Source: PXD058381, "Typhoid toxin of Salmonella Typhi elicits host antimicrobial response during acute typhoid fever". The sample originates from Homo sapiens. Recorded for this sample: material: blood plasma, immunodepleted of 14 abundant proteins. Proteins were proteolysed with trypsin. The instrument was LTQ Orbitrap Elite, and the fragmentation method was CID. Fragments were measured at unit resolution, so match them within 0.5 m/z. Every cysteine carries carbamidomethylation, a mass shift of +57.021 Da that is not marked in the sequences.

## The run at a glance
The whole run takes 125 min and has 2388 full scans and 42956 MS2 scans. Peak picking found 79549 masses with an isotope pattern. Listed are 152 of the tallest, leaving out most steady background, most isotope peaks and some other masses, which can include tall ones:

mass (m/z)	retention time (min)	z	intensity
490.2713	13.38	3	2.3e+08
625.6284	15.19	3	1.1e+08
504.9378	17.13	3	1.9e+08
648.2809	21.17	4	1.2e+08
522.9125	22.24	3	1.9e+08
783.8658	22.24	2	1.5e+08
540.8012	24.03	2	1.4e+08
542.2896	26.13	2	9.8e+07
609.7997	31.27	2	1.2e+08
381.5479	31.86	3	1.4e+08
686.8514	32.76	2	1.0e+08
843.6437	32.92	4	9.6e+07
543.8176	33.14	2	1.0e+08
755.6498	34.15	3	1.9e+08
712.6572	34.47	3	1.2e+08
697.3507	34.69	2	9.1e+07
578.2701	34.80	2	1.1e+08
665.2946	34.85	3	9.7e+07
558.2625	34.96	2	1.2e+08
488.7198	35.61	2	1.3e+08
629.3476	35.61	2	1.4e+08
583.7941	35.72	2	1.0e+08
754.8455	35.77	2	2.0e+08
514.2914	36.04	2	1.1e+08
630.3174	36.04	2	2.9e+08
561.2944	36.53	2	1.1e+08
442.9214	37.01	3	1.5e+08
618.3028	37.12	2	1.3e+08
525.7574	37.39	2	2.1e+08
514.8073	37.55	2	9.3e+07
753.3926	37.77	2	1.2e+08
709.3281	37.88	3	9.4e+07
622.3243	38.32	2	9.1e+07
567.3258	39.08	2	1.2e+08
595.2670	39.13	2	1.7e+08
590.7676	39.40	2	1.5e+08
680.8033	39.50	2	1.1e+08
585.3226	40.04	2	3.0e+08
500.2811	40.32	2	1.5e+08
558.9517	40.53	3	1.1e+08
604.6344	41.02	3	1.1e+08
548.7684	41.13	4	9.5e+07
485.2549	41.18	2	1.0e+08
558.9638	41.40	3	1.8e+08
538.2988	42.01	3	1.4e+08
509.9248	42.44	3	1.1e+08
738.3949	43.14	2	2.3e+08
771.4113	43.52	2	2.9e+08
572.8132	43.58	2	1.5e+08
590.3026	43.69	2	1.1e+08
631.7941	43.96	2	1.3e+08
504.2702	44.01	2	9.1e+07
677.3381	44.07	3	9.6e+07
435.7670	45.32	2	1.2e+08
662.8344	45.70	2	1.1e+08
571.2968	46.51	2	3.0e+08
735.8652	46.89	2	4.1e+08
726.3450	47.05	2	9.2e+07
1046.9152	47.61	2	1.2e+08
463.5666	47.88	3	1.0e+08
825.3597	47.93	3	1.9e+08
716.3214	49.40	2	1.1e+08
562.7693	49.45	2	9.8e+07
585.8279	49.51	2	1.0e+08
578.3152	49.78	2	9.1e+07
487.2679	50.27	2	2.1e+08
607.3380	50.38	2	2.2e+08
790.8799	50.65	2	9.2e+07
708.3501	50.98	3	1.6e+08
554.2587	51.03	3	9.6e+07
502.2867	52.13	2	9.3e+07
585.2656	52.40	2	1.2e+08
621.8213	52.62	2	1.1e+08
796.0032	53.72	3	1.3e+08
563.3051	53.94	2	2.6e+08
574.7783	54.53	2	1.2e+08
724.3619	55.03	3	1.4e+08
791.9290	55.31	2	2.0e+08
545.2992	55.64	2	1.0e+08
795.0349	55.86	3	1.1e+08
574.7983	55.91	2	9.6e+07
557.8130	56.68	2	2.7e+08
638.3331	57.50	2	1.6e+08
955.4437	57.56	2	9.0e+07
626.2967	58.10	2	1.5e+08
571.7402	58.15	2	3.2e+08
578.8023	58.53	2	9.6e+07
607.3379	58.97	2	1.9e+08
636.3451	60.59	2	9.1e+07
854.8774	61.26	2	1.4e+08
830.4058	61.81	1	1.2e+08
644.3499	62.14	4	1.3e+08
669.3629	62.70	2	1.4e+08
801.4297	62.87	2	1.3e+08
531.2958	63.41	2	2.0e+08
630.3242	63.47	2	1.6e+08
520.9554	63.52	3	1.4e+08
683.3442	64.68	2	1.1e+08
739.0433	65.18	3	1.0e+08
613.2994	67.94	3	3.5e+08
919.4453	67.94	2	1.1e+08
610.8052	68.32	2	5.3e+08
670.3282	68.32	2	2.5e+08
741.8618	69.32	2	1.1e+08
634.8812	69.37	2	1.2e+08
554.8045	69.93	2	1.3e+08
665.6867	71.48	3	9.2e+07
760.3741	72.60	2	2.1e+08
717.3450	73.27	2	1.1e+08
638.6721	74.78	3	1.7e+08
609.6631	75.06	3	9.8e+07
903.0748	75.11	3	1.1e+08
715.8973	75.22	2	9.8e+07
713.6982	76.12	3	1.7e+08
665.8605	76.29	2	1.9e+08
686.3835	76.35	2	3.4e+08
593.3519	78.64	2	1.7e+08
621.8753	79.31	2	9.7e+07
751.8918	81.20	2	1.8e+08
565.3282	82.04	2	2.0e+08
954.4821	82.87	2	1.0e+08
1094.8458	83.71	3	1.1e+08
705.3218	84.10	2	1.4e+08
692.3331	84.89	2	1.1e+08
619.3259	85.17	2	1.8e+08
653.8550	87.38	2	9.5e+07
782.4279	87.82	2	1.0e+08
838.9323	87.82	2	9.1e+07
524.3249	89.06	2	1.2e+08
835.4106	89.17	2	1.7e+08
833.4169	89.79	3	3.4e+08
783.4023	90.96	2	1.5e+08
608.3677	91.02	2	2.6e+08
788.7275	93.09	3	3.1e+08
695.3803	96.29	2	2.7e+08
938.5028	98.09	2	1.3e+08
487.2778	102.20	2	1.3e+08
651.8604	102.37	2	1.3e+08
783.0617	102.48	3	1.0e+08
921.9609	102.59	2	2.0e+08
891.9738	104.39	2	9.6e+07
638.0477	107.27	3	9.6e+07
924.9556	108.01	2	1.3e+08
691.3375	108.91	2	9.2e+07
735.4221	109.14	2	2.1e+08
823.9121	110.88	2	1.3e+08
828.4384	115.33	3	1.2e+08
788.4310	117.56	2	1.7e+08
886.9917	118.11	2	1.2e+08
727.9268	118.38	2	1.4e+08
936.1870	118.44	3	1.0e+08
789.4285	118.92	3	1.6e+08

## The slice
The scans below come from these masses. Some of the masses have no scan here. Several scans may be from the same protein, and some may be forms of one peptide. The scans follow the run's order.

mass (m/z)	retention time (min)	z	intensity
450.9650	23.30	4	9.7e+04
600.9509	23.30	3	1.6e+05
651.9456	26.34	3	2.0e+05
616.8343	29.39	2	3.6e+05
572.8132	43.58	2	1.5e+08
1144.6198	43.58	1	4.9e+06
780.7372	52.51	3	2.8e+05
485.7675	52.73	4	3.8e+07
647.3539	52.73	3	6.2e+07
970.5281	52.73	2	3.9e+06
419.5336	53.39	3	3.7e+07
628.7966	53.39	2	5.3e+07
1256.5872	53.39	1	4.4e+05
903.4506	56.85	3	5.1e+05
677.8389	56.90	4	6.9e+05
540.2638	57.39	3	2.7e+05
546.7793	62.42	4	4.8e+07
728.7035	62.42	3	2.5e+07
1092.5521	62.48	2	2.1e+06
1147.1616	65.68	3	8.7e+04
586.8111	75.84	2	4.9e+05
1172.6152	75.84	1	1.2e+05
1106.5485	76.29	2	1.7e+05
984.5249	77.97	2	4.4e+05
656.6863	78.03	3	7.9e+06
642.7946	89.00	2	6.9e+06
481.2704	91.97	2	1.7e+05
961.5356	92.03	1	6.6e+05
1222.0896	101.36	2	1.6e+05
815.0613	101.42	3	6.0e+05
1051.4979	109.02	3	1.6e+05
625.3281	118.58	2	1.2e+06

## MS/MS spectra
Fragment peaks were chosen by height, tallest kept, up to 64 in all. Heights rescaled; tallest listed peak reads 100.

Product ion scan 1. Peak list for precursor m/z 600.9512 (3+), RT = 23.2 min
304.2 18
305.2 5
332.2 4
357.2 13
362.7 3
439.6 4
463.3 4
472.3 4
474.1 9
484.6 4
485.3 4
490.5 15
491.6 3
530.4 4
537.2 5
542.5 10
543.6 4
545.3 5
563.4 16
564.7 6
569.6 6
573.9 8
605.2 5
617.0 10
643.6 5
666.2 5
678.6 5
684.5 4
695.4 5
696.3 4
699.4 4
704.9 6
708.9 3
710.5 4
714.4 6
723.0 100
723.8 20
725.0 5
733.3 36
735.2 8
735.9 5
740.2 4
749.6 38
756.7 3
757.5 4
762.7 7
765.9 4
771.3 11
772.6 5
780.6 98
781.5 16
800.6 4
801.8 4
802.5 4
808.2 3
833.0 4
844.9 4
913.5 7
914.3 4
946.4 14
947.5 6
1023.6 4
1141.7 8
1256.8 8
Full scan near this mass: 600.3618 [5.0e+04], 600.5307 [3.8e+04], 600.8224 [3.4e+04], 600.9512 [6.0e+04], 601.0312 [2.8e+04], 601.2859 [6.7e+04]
Peptide call: IKDPDASKPEDWDER (confidence 90%)
From: Calreticulin (CALR, P27797)
Fragment assignments: y(2) +ER (304.2); y(4) +WD (605.2); y(7) +PED (946.4); y(7)^2 (474.1); y(10)^2 +ASK (617.0); y(12)^2 +PD (723.0); y(13)^2 +D (780.6); y(14)^3 +K (563.4); b(3) +IKD (357.2); b(13)^2 (749.6); y(13)-H2O^2 (771.3); y(7) M+1 (947.5)

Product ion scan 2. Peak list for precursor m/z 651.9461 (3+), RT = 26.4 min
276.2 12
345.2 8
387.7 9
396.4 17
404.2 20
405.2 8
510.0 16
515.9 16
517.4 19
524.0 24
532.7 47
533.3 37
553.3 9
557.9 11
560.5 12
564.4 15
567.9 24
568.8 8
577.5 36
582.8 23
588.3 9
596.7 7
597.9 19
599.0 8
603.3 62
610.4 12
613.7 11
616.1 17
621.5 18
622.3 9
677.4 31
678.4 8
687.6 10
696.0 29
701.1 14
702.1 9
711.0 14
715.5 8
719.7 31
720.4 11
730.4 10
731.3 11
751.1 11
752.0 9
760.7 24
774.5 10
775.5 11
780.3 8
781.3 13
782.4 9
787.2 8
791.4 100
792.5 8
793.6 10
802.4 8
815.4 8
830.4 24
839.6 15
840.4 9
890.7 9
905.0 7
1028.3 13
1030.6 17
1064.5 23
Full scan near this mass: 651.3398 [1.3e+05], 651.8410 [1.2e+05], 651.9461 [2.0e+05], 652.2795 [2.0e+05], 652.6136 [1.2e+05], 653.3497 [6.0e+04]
Peptide call: SCCEEQNK(+27.99)VNCLQTR (confidence 45%); alternatively S(+27.99)CCEEQNKVNCLQTR (confidence 20%); alternatively (+27.99)-SCCEEQNKVNCLQTR (confidence 20%)
Positional isomers that this scan does not fully resolve.
From: Afamin (AFM, P43652)
Fragment assignments, assuming the first: y(2) +TR (276.2); y(3) +Q (404.2); y(4) +L (517.4); y(5) +C (677.4); y(6) +N (791.4); y(6)^2 (396.4); b(8) (1064.5); b(8)^2 (532.7); b(11)^2 +VNC (719.7); y(3) M+1 (405.2); y(5) M+1 (678.4); y(6) M+1 (792.5)

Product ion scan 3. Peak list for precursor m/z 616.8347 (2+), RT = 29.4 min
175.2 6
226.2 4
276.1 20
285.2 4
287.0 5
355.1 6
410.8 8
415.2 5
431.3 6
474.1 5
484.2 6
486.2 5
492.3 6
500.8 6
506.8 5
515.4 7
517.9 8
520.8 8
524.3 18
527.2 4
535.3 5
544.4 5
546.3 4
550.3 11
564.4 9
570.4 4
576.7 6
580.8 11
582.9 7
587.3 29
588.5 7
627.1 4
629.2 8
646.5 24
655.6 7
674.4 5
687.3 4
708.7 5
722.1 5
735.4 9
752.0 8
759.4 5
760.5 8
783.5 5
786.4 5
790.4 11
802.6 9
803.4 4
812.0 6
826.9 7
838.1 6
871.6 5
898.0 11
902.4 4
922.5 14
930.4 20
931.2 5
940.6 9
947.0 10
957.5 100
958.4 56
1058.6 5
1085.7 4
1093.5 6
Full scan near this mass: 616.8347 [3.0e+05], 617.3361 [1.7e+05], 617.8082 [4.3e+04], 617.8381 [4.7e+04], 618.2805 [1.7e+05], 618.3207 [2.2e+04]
Peptide call: no reliable match

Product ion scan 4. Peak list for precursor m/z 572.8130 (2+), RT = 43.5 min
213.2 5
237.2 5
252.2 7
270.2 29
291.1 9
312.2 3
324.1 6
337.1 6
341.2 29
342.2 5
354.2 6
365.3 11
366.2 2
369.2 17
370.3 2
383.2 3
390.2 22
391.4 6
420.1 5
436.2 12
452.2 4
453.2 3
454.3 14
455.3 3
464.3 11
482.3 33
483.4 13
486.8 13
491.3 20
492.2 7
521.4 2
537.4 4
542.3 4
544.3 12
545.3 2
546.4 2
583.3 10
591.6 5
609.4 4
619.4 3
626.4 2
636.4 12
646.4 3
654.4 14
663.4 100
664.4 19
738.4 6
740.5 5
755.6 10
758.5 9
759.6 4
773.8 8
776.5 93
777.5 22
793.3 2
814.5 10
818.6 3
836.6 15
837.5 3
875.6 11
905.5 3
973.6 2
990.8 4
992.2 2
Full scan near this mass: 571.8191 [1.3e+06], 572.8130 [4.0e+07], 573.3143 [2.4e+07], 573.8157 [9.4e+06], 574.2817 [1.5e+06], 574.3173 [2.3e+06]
Peptide call: GPDVLTATVSGK (confidence 99%)
From: Inter-alpha-trypsin inhibitor heavy chain H4 (ITIH4, Q14624)
Fragment assignments: y(3) +SGK (291.1); y(4) +V (390.2); y(5) +T (491.3); y(7) +TA (663.4); y(8) +L (776.5); y(9) +V (875.6); b(3) +GPD (270.2); b(4) +V (369.2); b(5) +L (482.3); b(6) +T (583.3); b(7) +A (654.4); y(7)-NH3 (646.4); y(8)-H2O (758.5); y(10)-NH3 (973.6); y(10)-H2O^2 (486.8); b(3)-H2O (252.2); b(5)-H2O (464.3); b(7)-H2O (636.4); a(4) (341.2); a(5) (454.3); y(6)-H2O or y(11)^2 (544.3); b(4) M+1 (370.3); y(4) M+1 (391.4); b(5) M+1 (483.4); y(5) M+1 (492.2); y(7) M+1 (664.4); y(8)-H2O M+1 (759.6); y(8) M+1 (777.5)

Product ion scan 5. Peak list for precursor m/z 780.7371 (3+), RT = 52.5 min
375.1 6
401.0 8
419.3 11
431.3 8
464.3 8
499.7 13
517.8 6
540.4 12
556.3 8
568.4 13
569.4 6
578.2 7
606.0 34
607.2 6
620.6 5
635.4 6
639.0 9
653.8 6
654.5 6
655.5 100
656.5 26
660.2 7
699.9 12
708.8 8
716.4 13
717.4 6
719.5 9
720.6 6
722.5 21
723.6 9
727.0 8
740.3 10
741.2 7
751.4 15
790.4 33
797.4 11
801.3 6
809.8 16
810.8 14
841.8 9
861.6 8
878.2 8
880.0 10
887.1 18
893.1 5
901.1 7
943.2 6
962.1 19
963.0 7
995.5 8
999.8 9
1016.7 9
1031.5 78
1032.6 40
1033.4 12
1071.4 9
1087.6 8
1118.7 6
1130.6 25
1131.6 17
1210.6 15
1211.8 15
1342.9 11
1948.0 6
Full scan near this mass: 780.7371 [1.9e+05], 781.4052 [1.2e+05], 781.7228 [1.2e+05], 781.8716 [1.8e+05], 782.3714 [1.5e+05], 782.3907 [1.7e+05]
Peptide call: RQLGLPGPPDVPDHAAYHPFR (confidence 99%)
From: Inter-alpha-trypsin inhibitor heavy chain H4 (ITIH4, Q14624)
Fragment assignments: y(3) +PFR (419.3); y(4) +H (556.3); y(5) +Y (719.5); y(6) +A (790.4); y(7) +A (861.6); y(8)^2 +H (499.7); y(10) +PD (1210.6); y(10)^2 (606.0); y(11)^2 +V (655.5); y(14)^2 +PPD (809.8); y(16)^2 +PG (887.1); b(5) (568.4); b(7) +PG (722.5); b(10) +PPD (1031.5); b(11) +V (1130.6); b(13) +PD (1342.9); b(14)^2 +H (740.3); b(17)^2 +AAY (893.1); y(16)-H2O^2 (878.2); a(5) or y(14)^3 (540.4); b(5) M+1 (569.4); b(7) M+1 (723.6); b(10) M+1 (1032.6); b(11) M+1 (1131.6)

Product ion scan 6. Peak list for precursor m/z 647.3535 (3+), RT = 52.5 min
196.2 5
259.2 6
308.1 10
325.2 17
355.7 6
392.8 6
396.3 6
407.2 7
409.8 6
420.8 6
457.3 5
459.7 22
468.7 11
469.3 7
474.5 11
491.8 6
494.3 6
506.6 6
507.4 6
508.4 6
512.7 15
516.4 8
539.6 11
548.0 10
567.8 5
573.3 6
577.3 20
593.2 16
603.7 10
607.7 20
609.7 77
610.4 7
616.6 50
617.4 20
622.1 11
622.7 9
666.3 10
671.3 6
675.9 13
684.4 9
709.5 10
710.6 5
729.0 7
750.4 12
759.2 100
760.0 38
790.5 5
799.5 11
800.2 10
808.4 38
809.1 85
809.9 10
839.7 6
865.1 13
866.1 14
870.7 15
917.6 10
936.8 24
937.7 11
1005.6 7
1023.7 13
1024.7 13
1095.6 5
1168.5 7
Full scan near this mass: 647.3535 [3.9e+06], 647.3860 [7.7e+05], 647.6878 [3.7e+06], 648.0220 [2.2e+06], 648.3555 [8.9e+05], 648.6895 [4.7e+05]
Peptide call: NPLVWVHASPEHVVVTR (confidence 99%)
From: Inter-alpha-trypsin inhibitor heavy chain H4 (ITIH4, Q14624)
Fragment assignments: y(4) (474.5); y(5) +V (573.3); y(7) +EH (839.7); y(8) +P (936.8); y(8)^2 (468.7); y(9) +S (1023.7); y(9)^2 (512.7); y(10)^2 +A (548.0); y(11)^2 +H (616.6); y(12)^2 +V (666.3); y(13)^2 +W (759.2); y(13)^3 (506.6); y(14)^2 +V (808.4); y(15)^2 +L (865.1); y(15)^3 (577.3); y(16)^3 +P (609.7); b(3) +NPL (325.2); b(5) +VW (610.4); b(6) +V (709.5); b(8) +HA (917.6); b(8)^2 (459.7); b(12)^2 (684.4); y(2)-NH3 (259.2); y(4)-NH3 (457.3); y(9)-H2O (1005.6); y(14)-H2O^2 (799.5); b(4)-NH3 (407.2); a(4) (396.3); y(14)^3 or y(10)-NH3^2 (539.6); y(8) M+1 (937.7)

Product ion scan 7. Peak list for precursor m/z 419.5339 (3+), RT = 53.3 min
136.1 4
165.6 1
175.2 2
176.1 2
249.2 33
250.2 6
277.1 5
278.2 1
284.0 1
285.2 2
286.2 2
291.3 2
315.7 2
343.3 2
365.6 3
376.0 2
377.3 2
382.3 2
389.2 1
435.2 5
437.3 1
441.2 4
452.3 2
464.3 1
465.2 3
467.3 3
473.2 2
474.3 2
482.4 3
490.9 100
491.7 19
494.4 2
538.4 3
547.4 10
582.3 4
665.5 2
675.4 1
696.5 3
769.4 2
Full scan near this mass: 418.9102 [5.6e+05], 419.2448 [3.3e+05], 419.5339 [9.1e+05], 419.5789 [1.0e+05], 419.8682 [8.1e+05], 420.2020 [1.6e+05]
Peptide call: YIFHNFMER (confidence 99%)
From: Inter-alpha-trypsin inhibitor heavy chain H4 (ITIH4, Q14624)
Fragment assignments: y(1) +R (175.2); y(3) +ME (435.2); y(4) +F (582.3); y(5) +N (696.5); y(7)^2 +FH (490.9); y(8)^2 +I (547.4); b(2) +YI (277.1); y(8)-H2O^2 (538.4); a(2) (249.2)

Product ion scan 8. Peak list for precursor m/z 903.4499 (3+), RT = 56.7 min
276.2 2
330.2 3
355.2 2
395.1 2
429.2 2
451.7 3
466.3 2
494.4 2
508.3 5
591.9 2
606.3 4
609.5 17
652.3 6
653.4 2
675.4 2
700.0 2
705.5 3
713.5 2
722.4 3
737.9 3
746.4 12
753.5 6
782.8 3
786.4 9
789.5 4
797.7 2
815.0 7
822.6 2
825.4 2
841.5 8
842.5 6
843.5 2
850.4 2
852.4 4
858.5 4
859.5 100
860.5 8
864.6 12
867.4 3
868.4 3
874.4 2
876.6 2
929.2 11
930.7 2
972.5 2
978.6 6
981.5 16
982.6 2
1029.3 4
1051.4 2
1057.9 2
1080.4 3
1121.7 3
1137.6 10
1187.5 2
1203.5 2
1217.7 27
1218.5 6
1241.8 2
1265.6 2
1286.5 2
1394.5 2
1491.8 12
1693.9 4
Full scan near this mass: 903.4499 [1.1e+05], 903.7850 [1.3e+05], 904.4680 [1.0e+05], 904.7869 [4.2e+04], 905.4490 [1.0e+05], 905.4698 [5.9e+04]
Peptide call: HRQGPVNLLSDPEQGVEVTGQYER (confidence 99%)
From: Inter-alpha-trypsin inhibitor heavy chain H4 (ITIH4, Q14624)
Fragment assignments: y(5) (652.3); y(6) +T (753.5); y(7) +V (852.4); y(8) +E (981.5); y(9) +V (1080.4); y(10) +G (1137.6); y(13) +PEQ (1491.8); y(13)^2 (746.4); y(15) +SD (1693.9); y(23)^2 (1286.5); b(6) (675.4); b(7) +N (789.5); b(9)^2 +LL (508.3); b(11) +SD (1217.7); b(11)^2 (609.5); b(13)^2 +PE (722.4); b(14)^2 +Q (786.4); b(15)^2 +G (815.0); b(16)^2 +V (864.6); b(17)^2 +E (929.2); b(18)^2 +V (978.6); b(19)^2 +T (1029.3); b(21)^2 +GQ (1121.7); b(22)^2 +Y (1203.5); y(5) M+1 (653.4); y(8) M+1 (982.6)

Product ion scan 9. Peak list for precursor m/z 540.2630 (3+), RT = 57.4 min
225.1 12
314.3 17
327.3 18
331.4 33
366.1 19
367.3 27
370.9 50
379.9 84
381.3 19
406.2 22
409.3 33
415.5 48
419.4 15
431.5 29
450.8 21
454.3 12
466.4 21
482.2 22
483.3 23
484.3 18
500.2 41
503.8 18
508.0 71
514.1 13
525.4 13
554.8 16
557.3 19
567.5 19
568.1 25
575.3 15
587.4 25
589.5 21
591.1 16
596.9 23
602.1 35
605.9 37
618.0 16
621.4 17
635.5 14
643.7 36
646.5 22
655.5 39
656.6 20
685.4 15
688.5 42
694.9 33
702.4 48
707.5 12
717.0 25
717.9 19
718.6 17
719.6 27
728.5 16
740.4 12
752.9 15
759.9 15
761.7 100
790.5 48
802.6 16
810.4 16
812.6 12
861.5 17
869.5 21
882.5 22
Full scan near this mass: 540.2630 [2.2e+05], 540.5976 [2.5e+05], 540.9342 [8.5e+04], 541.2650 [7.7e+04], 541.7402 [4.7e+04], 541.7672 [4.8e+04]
Against scan 5, the neutral mass is about 721.42 Da lighter. Shared peaks include scan 5's y(3), y(5), y(6), y(7), y(10)^2 and y(11)^2. Moved by the same mass, divided by the ion's charge: that scan's b(11) to 409.3 (b(4) here), b(13) to 621.4 (b(6) here), b(14)^2 to 379.9 (b(7)^2 here).
Peptide call: PPDVPDHAAYHPFR (confidence 99%)
From: Inter-alpha-trypsin inhibitor heavy chain H4 (ITIH4, Q14624)
Fragment assignments: y(3) +PFR (419.4); y(5) +YH (719.6); y(6) +A (790.5); y(7) +A (861.5); y(8)^2 +H (500.2); y(9)^2 +D (557.3); y(10)^2 +P (605.9); y(11)^2 +V (655.5); y(13)^2 +PD (761.7); y(13)^3 (508.0); b(4) (409.3); b(6) +PD (621.4); b(7)^2 +H (379.9); b(8)^2 +A (415.5); b(9)^2 +A (450.8); b(7)-H2O^2 (370.9)

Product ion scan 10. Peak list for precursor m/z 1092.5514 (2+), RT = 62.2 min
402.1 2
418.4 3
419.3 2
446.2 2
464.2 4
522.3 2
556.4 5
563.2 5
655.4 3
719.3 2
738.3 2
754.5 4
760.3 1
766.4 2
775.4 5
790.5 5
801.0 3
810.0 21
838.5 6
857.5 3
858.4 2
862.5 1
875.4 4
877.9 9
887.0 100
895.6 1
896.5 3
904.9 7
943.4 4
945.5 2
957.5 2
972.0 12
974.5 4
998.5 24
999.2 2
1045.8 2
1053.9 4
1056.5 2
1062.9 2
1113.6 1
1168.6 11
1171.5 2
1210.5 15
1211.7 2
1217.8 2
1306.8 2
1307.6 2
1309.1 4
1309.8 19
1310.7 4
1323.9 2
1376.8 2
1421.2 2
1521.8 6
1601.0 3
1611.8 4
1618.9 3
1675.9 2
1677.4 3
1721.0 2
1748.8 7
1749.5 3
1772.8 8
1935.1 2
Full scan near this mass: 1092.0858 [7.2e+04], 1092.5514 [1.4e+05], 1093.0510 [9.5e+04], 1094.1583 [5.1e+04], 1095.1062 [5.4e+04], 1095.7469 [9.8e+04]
Against scan 5, the neutral mass is about 156.10 Da lighter. Recurring here: that scan's y(4), y(5), y(6), y(10), y(11)^2, y(14)^2 and y(16)^2. Moved by the same mass: scan 5's b(10) to 875.4 (b(9) here), b(11) to 974.5 (b(10) here).
Peptide call: QLGLPGPPDVPDHAAYHPFR (confidence 99%)
From: Inter-alpha-trypsin inhibitor heavy chain H4 (ITIH4, Q14624)
Fragment assignments: y(4) (556.4); y(5) +Y (719.3); y(6) +A (790.5); y(8) +HA (998.5); y(9) +D (1113.6); y(10) +P (1210.5); y(11) +V (1309.8); y(11)^2 (655.4); y(13) +PD (1521.8); y(14) +P (1618.9); y(14)^2 (810.0); y(15) +G (1675.9); y(15)^2 (838.5); y(16) +P (1772.8); y(16)^2 (887.0); y(17)^2 +L (943.4); y(18)^2 +G (972.0); b(9) (875.4); b(10) +V (974.5); y(3)-NH3 (402.1); y(16)-H2O^2 (877.9); b(9)-H2O (857.5); b(10)-NH3 (957.5); b(12)-H2O (1168.6); b(13)-NH3 (1306.8); b(14)-H2O (1376.8); b(16)-NH3 (1611.8); b(17)-NH3 (1748.8); y(10) M+1 (1211.7); y(11) M+1 (1310.7)

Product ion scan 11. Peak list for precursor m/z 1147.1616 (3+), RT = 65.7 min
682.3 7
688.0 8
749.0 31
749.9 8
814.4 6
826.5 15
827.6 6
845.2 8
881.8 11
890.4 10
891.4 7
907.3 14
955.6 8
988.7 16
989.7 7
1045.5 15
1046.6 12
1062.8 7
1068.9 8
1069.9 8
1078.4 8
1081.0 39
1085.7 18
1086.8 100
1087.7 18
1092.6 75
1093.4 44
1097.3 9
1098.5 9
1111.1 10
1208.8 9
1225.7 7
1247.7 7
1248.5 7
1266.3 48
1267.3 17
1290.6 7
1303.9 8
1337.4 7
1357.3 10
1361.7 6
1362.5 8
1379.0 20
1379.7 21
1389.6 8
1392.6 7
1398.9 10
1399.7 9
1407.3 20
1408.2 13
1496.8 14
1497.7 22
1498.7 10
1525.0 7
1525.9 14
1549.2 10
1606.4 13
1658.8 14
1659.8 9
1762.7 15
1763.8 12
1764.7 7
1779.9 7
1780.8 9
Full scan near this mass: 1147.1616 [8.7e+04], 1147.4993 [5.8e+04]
Peptide call: none found

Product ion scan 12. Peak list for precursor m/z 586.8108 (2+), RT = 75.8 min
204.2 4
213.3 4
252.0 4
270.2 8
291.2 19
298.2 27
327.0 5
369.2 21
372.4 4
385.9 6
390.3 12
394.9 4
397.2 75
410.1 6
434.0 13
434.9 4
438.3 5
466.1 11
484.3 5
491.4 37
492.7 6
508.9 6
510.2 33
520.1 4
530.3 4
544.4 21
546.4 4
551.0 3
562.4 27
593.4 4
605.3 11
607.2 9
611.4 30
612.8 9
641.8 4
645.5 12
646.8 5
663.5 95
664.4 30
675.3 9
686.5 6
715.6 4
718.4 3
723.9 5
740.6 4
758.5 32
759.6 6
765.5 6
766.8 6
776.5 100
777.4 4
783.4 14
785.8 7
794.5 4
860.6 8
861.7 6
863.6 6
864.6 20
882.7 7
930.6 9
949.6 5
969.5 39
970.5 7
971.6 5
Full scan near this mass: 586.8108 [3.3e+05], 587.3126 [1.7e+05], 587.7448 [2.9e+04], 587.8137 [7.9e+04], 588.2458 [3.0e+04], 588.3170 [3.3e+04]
Relative to scan 4, the neutral mass is about 28.00 Da heavier. The peaks in common include that scan's y(3), y(4), y(5), y(7) and y(8). Moved by the same mass: that scan's b(3) to 298.2, b(4) to 397.2, b(5) to 510.2, b(6) to 611.4.
Peptide call: (+27.99)-GPDVLTATVSGK (confidence 90%)
From: Inter-alpha-trypsin inhibitor heavy chain H4 (ITIH4, Q14624)
Fragment assignments: y(2) +GK (204.2); y(3) +S (291.2); y(4) +V (390.3); y(5) +T (491.4); y(6) +A (562.4); y(7) +T (663.5); y(8) +L (776.5); y(9)^2 +V (438.3); b(3) +(+27.99)-GPD (298.2); b(4) +V (397.2); b(5) +L (510.2); b(6) +T (611.4); b(8) +AT (783.4); b(10) +VS (969.5); y(7)-H2O (645.5); b(6)-H2O (593.4); b(8)-H2O (765.5); b(9)-H2O (864.6); a(3) (270.2); a(4) (369.2); y(6)-H2O or y(11)^2 (544.4); y(7) M+1 (664.4); y(8) M+1 (777.4); b(10) M+1 (970.5)

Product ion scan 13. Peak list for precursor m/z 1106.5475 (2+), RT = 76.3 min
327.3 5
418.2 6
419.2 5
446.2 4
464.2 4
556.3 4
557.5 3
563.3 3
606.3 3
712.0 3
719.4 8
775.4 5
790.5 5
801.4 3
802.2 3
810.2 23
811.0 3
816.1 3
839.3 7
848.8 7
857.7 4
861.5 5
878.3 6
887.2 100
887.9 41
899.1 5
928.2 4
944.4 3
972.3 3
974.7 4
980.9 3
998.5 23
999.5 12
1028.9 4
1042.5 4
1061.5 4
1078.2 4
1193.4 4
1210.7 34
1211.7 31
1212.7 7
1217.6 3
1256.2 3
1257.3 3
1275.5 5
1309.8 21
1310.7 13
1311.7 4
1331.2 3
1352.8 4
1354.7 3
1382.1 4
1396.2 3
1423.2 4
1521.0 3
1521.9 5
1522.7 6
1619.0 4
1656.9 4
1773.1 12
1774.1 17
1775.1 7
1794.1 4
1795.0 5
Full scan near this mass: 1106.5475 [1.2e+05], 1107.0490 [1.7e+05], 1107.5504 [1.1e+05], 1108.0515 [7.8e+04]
Relative to scan 10, this peptide measures about 27.99 Da heavier. The peaks in common include that scan's y(10), y(11), y(13), y(14), y(14)^2, y(16), y(16)^2 and y(18)^2.
Peptide call: (+27.99)-QLGLPGPPDVPDHAAYHPFR (confidence 85%)
From: Inter-alpha-trypsin inhibitor heavy chain H4 (ITIH4, Q14624)
Fragment assignments: y(4) (556.3); y(5) +Y (719.4); y(6) +A (790.5); y(7) +A (861.5); y(8) +H (998.5); y(10) +PD (1210.7); y(11) +V (1309.8); y(13) +PD (1521.9); y(14) +P (1619.0); y(14)^2 (810.2); y(16) +PG (1773.1); y(16)^2 (887.2); y(18)^2 +GL (972.3); y(19)^2 +L (1028.9); b(3) +(+27.99)-QLG (327.3); b(16) (1656.9); b(17) +H (1794.1); a(10) (974.7); y(8) M+1 (999.5); y(10) M+1 (1211.7); y(11) M+1 (1310.7); b(17) M+1 (1795.0)

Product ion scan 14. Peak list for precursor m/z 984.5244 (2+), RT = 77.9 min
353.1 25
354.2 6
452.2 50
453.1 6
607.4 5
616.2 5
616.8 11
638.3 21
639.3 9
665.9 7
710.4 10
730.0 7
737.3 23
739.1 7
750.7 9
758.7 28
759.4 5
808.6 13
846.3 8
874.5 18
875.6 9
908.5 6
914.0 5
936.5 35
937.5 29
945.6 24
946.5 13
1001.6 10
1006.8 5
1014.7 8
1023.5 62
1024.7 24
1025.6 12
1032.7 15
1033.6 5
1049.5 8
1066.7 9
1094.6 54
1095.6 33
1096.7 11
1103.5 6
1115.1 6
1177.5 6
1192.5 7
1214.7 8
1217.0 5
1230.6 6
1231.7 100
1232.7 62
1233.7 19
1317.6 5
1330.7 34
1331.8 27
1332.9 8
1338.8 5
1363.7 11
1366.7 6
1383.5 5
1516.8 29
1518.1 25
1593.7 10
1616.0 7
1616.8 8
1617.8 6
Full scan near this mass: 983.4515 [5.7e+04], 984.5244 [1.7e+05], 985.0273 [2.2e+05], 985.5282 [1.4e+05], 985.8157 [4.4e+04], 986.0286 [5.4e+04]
Compared with scan 6, this peptide measures about 28.00 Da heavier. Shared peaks include that scan's y(8), y(9), y(11)^2, y(12)^2 and y(14)^2. Moved by the same mass: scan 6's b(3) to 353.1, b(5) to 638.3, b(6) to 737.3, b(8) to 945.6.
Peptide call: (+27.99)-NPLVWVHASPEHVVVTR (confidence 90%)
From: Inter-alpha-trypsin inhibitor heavy chain H4 (ITIH4, Q14624)
Fragment assignments: y(6) (710.4); y(8) +PE (936.5); y(9) +S (1023.5); y(10) +A (1094.6); y(11) +H (1231.7); y(11)^2 (616.8); y(12) +V (1330.7); y(12)^2 (665.9); y(13) +W (1516.8); y(14) +V (1616.0); y(14)^2 (808.6); b(3) +(+27.99)-NPL (353.1); b(4) +V (452.2); b(5) +W (638.3); b(6) +V (737.3); b(7) +H (874.5); b(8) +A (945.6); b(14) (1593.7); y(11)-NH3 (1214.7); y(11)-H2O^2 (607.4); a(11) (1230.6); b(3) M+1 (354.2); b(4) M+1 (453.1); b(5) M+1 (639.3); b(7) M+1 (875.6); b(8) M+1 (946.5); y(9) M+1 (1024.7); y(10) M+1 (1095.6); y(11) M+1 (1232.7); y(12) M+1 (1331.8); y(14) M+1 (1616.8)

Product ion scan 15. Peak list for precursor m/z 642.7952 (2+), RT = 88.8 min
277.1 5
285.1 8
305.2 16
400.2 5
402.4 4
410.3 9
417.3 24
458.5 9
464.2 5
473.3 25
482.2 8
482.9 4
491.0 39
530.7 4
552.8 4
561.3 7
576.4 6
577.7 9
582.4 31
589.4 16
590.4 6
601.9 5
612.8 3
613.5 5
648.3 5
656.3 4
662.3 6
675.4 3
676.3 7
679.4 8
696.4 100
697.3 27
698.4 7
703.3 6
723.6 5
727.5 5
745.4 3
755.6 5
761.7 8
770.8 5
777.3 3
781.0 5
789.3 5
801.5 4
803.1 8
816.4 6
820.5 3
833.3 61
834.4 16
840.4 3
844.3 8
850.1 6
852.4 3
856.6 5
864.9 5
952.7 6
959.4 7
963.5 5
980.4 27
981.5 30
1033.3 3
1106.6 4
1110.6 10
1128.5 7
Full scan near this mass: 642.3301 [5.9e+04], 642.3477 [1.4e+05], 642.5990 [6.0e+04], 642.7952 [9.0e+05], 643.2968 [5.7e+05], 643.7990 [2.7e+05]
Against scan 7, this peptide measures about 28.00 Da heavier. Recurring here: scan 7's y(4), y(5) and y(7)^2. Moved by the same mass: that scan's b(2) to 305.2.
Peptide call: (+27.99)-YIFHNFMER (confidence 60%)
From: Inter-alpha-trypsin inhibitor heavy chain H4 (ITIH4, Q14624), if the peptide is right
Fragment assignments: y(4) (582.4); y(5) +N (696.4); y(6) +H (833.3); y(7) +F (980.4); y(7)^2 (491.0); b(2) +(+27.99)-YI (305.2); b(4) +FH (589.4); b(5) +N (703.3); b(7) +FM (981.5); b(8) +E (1110.6); y(5)-NH3 (679.4); y(6)-NH3 (816.4); a(2) (277.1); a(5) (675.4); y(6)^2 or y(3)-H2O (417.3); b(4) M+1 (590.4); y(5) M+1 (697.3); y(6) M+1 (834.4)

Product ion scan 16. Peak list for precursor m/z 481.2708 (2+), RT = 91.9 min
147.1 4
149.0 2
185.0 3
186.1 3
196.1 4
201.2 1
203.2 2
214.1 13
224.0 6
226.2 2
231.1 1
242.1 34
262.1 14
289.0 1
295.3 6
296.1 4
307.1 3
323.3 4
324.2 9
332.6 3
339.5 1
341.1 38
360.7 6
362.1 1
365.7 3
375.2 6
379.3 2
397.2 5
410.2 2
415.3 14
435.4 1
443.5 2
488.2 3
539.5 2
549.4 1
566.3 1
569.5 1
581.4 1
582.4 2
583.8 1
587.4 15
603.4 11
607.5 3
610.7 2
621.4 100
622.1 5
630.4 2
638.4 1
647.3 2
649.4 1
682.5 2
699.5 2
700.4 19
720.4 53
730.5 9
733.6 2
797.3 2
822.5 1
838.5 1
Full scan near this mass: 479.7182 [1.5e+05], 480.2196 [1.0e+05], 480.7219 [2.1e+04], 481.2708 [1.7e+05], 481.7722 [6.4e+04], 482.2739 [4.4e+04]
Peptide call: (+27.99)-NVVFVIDK (confidence 90%)
From: Inter-alpha-trypsin inhibitor heavy chain H4 (ITIH4, Q14624)
Fragment assignments: y(1) +K (147.1); y(2) +D (262.1); y(3) +I (375.2); y(5) +FV (621.4); y(6) +V (720.4); y(6)^2 (360.7); y(7)^2 +V (410.2); b(2) +(+27.99)-NV (242.1); b(3) +V (341.1); b(4) +F (488.2); b(5) +V (587.4); b(6) +I (700.4); y(5)-H2O (603.4); b(2)-H2O (224.0); b(3)-NH3 (324.2); b(7)-H2O (797.3); a(2) (214.1)

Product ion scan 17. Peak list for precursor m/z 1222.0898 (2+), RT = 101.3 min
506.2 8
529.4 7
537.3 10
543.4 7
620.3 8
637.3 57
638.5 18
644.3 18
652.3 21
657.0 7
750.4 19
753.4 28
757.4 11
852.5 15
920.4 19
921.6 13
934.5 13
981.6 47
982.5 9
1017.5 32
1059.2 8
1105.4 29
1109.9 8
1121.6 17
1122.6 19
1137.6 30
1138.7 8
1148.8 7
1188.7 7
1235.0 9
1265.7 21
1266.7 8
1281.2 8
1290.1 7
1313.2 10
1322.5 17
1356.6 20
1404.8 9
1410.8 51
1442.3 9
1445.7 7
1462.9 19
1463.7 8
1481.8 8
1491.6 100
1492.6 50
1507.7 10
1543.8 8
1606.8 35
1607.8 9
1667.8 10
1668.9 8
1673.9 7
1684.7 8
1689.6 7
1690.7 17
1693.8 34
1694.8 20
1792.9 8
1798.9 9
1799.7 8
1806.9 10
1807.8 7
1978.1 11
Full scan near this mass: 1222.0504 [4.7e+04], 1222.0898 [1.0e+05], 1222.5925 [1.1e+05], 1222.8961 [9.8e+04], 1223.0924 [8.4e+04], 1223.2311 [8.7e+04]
Against scan 8, the neutral mass is about 265.16 Da lighter. Recurring here: scan 8's y(5), y(6), y(7), y(8), y(10), y(13) and y(15).
Peptide call: (+27.99)-QGPVNLLSDPEQGVEVTGQYER (confidence 85%)
From: Inter-alpha-trypsin inhibitor heavy chain H4 (ITIH4, Q14624)
Fragment assignments: y(5) (652.3); y(6) +T (753.4); y(7) +V (852.5); y(8) +E (981.6); y(10) +GV (1137.6); y(11) +Q (1265.7); y(13) +PE (1491.6); y(14) +D (1606.8); y(15) +S (1693.8); y(16) +L (1806.9); y(18)^2 +NL (1017.5); b(6) (637.3); b(7) +L (750.4); b(14) (1462.9); b(5)-H2O (506.2); b(6)-NH3 (620.3); b(9)-H2O (934.5); b(14)-NH3 (1445.7); b(16)-NH3 (1673.9); b(6) M+1 (638.5); y(8) M+1 (982.5); y(10) M+1 (1138.7); y(11) M+1 (1266.7); b(14) M+1 (1463.7); y(13) M+1 (1492.6); y(14) M+1 (1607.8); y(15) M+1 (1694.8); y(16) M+1 (1807.8)

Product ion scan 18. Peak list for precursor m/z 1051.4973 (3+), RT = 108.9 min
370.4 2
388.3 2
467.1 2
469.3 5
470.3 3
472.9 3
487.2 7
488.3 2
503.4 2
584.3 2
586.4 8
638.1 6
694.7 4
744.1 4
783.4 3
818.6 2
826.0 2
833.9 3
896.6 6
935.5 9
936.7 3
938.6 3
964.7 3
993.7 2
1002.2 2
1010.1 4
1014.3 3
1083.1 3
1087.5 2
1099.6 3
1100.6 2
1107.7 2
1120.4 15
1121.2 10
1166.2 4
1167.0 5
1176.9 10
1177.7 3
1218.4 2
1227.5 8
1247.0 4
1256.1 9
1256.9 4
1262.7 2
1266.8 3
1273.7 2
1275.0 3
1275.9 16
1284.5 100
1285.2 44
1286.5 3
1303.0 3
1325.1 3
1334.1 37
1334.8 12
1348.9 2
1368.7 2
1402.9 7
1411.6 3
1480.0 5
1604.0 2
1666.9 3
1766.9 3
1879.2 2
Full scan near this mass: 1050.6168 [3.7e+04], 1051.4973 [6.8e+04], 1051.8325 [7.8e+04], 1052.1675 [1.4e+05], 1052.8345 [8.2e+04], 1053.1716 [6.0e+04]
Peptide call: (+27.99)-FSSHVGGTLGQFYQEVLWGSPAASDDGRR (confidence 80%)
From: Inter-alpha-trypsin inhibitor heavy chain H4 (ITIH4, Q14624), if the peptide is right
Fragment assignments: y(3) +GRR (388.3); y(4) +D (503.4); y(9)^2 (472.9); y(12)^2 +WGS (638.1); y(13)^2 +L (694.7); y(14)^2 +V (744.1); y(20)^2 (1120.4); y(21)^2 +L (1176.9); y(22)^2 +T (1227.5); y(23)^2 +G (1256.1); y(24)^2 +G (1284.5); y(25)^2 +V (1334.1); y(26)^3 +H (935.5); b(4) (487.2); b(5) +V (586.4); b(11) (1099.6); b(15) (1666.9); y(3)-H2O (370.4); b(4)-H2O (469.3); b(8)-H2O (783.4); b(9)-H2O (896.6); b(4) M+1 (488.3); b(11) M+1 (1100.6)

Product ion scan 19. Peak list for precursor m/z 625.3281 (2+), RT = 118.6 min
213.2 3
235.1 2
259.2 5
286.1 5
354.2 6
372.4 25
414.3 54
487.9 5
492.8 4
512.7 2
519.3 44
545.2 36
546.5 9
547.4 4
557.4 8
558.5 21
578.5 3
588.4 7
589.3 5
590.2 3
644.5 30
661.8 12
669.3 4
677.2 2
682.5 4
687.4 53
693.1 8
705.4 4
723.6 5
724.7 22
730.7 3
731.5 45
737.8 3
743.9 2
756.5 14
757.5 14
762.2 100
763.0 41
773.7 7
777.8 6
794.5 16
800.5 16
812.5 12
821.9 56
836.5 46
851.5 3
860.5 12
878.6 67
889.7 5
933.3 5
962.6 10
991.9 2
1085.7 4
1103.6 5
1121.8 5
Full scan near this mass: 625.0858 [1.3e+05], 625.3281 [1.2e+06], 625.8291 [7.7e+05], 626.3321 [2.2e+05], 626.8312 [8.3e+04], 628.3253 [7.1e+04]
Peptide call: (+27.99)-ETLFSVMPGLK (confidence 85%)
From: Inter-alpha-trypsin inhibitor heavy chain H4 (ITIH4, Q14624)
Fragment assignments: y(4) (414.3); y(6) +VM (644.5); y(7) +S (731.5); y(8) +F (878.6); b(2) +(+27.99)-ET (259.2); b(3) +L (372.4); b(4) +F (519.3); b(6) +SV (705.4); b(7) +M (836.5); b(10) +PGL (1103.6); y(8)-H2O (860.5); b(3)-H2O (354.2); b(5)-H2O (588.4); b(6)-H2O (687.4); b(10)-H2O (1085.7); a(9) (962.6)

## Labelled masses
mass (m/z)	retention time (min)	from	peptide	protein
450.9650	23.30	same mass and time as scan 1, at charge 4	IKDPDASKPEDWDER	CALR
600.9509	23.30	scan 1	IKDPDASKPEDWDER	CALR
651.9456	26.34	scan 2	SCCEEQNK(+27.99)VNCLQTR (site uncertain)	AFM
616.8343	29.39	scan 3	no label	-
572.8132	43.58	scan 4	GPDVLTATVSGK	ITIH4
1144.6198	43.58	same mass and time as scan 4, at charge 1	GPDVLTATVSGK	ITIH4
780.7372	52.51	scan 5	RQLGLPGPPDVPDHAAYHPFR	ITIH4
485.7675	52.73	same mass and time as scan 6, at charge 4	NPLVWVHASPEHVVVTR	ITIH4
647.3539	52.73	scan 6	NPLVWVHASPEHVVVTR	ITIH4
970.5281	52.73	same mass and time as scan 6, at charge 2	NPLVWVHASPEHVVVTR	ITIH4
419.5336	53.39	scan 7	YIFHNFMER	ITIH4
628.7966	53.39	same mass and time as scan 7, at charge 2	YIFHNFMER	ITIH4
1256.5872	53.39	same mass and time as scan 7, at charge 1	YIFHNFMER	ITIH4
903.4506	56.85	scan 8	HRQGPVNLLSDPEQGVEVTGQYER	ITIH4
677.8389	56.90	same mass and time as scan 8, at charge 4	HRQGPVNLLSDPEQGVEVTGQYER	ITIH4
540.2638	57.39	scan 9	PPDVPDHAAYHPFR	ITIH4
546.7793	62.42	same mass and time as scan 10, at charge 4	QLGLPGPPDVPDHAAYHPFR	ITIH4
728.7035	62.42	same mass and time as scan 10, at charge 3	QLGLPGPPDVPDHAAYHPFR	ITIH4
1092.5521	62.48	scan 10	QLGLPGPPDVPDHAAYHPFR	ITIH4
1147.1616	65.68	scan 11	no label	-
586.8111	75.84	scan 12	(+27.99)-GPDVLTATVSGK	ITIH4
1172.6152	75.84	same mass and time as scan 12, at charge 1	(+27.99)-GPDVLTATVSGK	ITIH4
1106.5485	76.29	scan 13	(+27.99)-QLGLPGPPDVPDHAAYHPFR	ITIH4
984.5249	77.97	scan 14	(+27.99)-NPLVWVHASPEHVVVTR	ITIH4
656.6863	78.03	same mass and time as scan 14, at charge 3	(+27.99)-NPLVWVHASPEHVVVTR	ITIH4
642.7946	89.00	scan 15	(+27.99)-YIFHNFMER (uncertain)	ITIH4, if the peptide is right
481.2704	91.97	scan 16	(+27.99)-NVVFVIDK	ITIH4
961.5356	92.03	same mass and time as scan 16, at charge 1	(+27.99)-NVVFVIDK	ITIH4
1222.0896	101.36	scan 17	(+27.99)-QGPVNLLSDPEQGVEVTGQYER	ITIH4
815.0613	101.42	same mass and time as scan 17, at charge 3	(+27.99)-QGPVNLLSDPEQGVEVTGQYER	ITIH4
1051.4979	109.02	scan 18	(+27.99)-FSSHVGGTLGQFYQEVLWGSPAASDDGRR (uncertain)	ITIH4, if the peptide is right
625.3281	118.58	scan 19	(+27.99)-ETLFSVMPGLK	ITIH4

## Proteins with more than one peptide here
- Scans 4, 5, 6, 7, 8, 9, 10, 12, 13, 14, 16, 17 and 19: 10 peptides of Inter-alpha-trypsin inhibitor heavy chain H4 (ITIH4, Q14624). These scans cover residues 274-281, 501-512, 538-546, 668-688, 752-775, 789-805 and 816-826 of its 930 residues. Scans 15 and 18 may belong here too.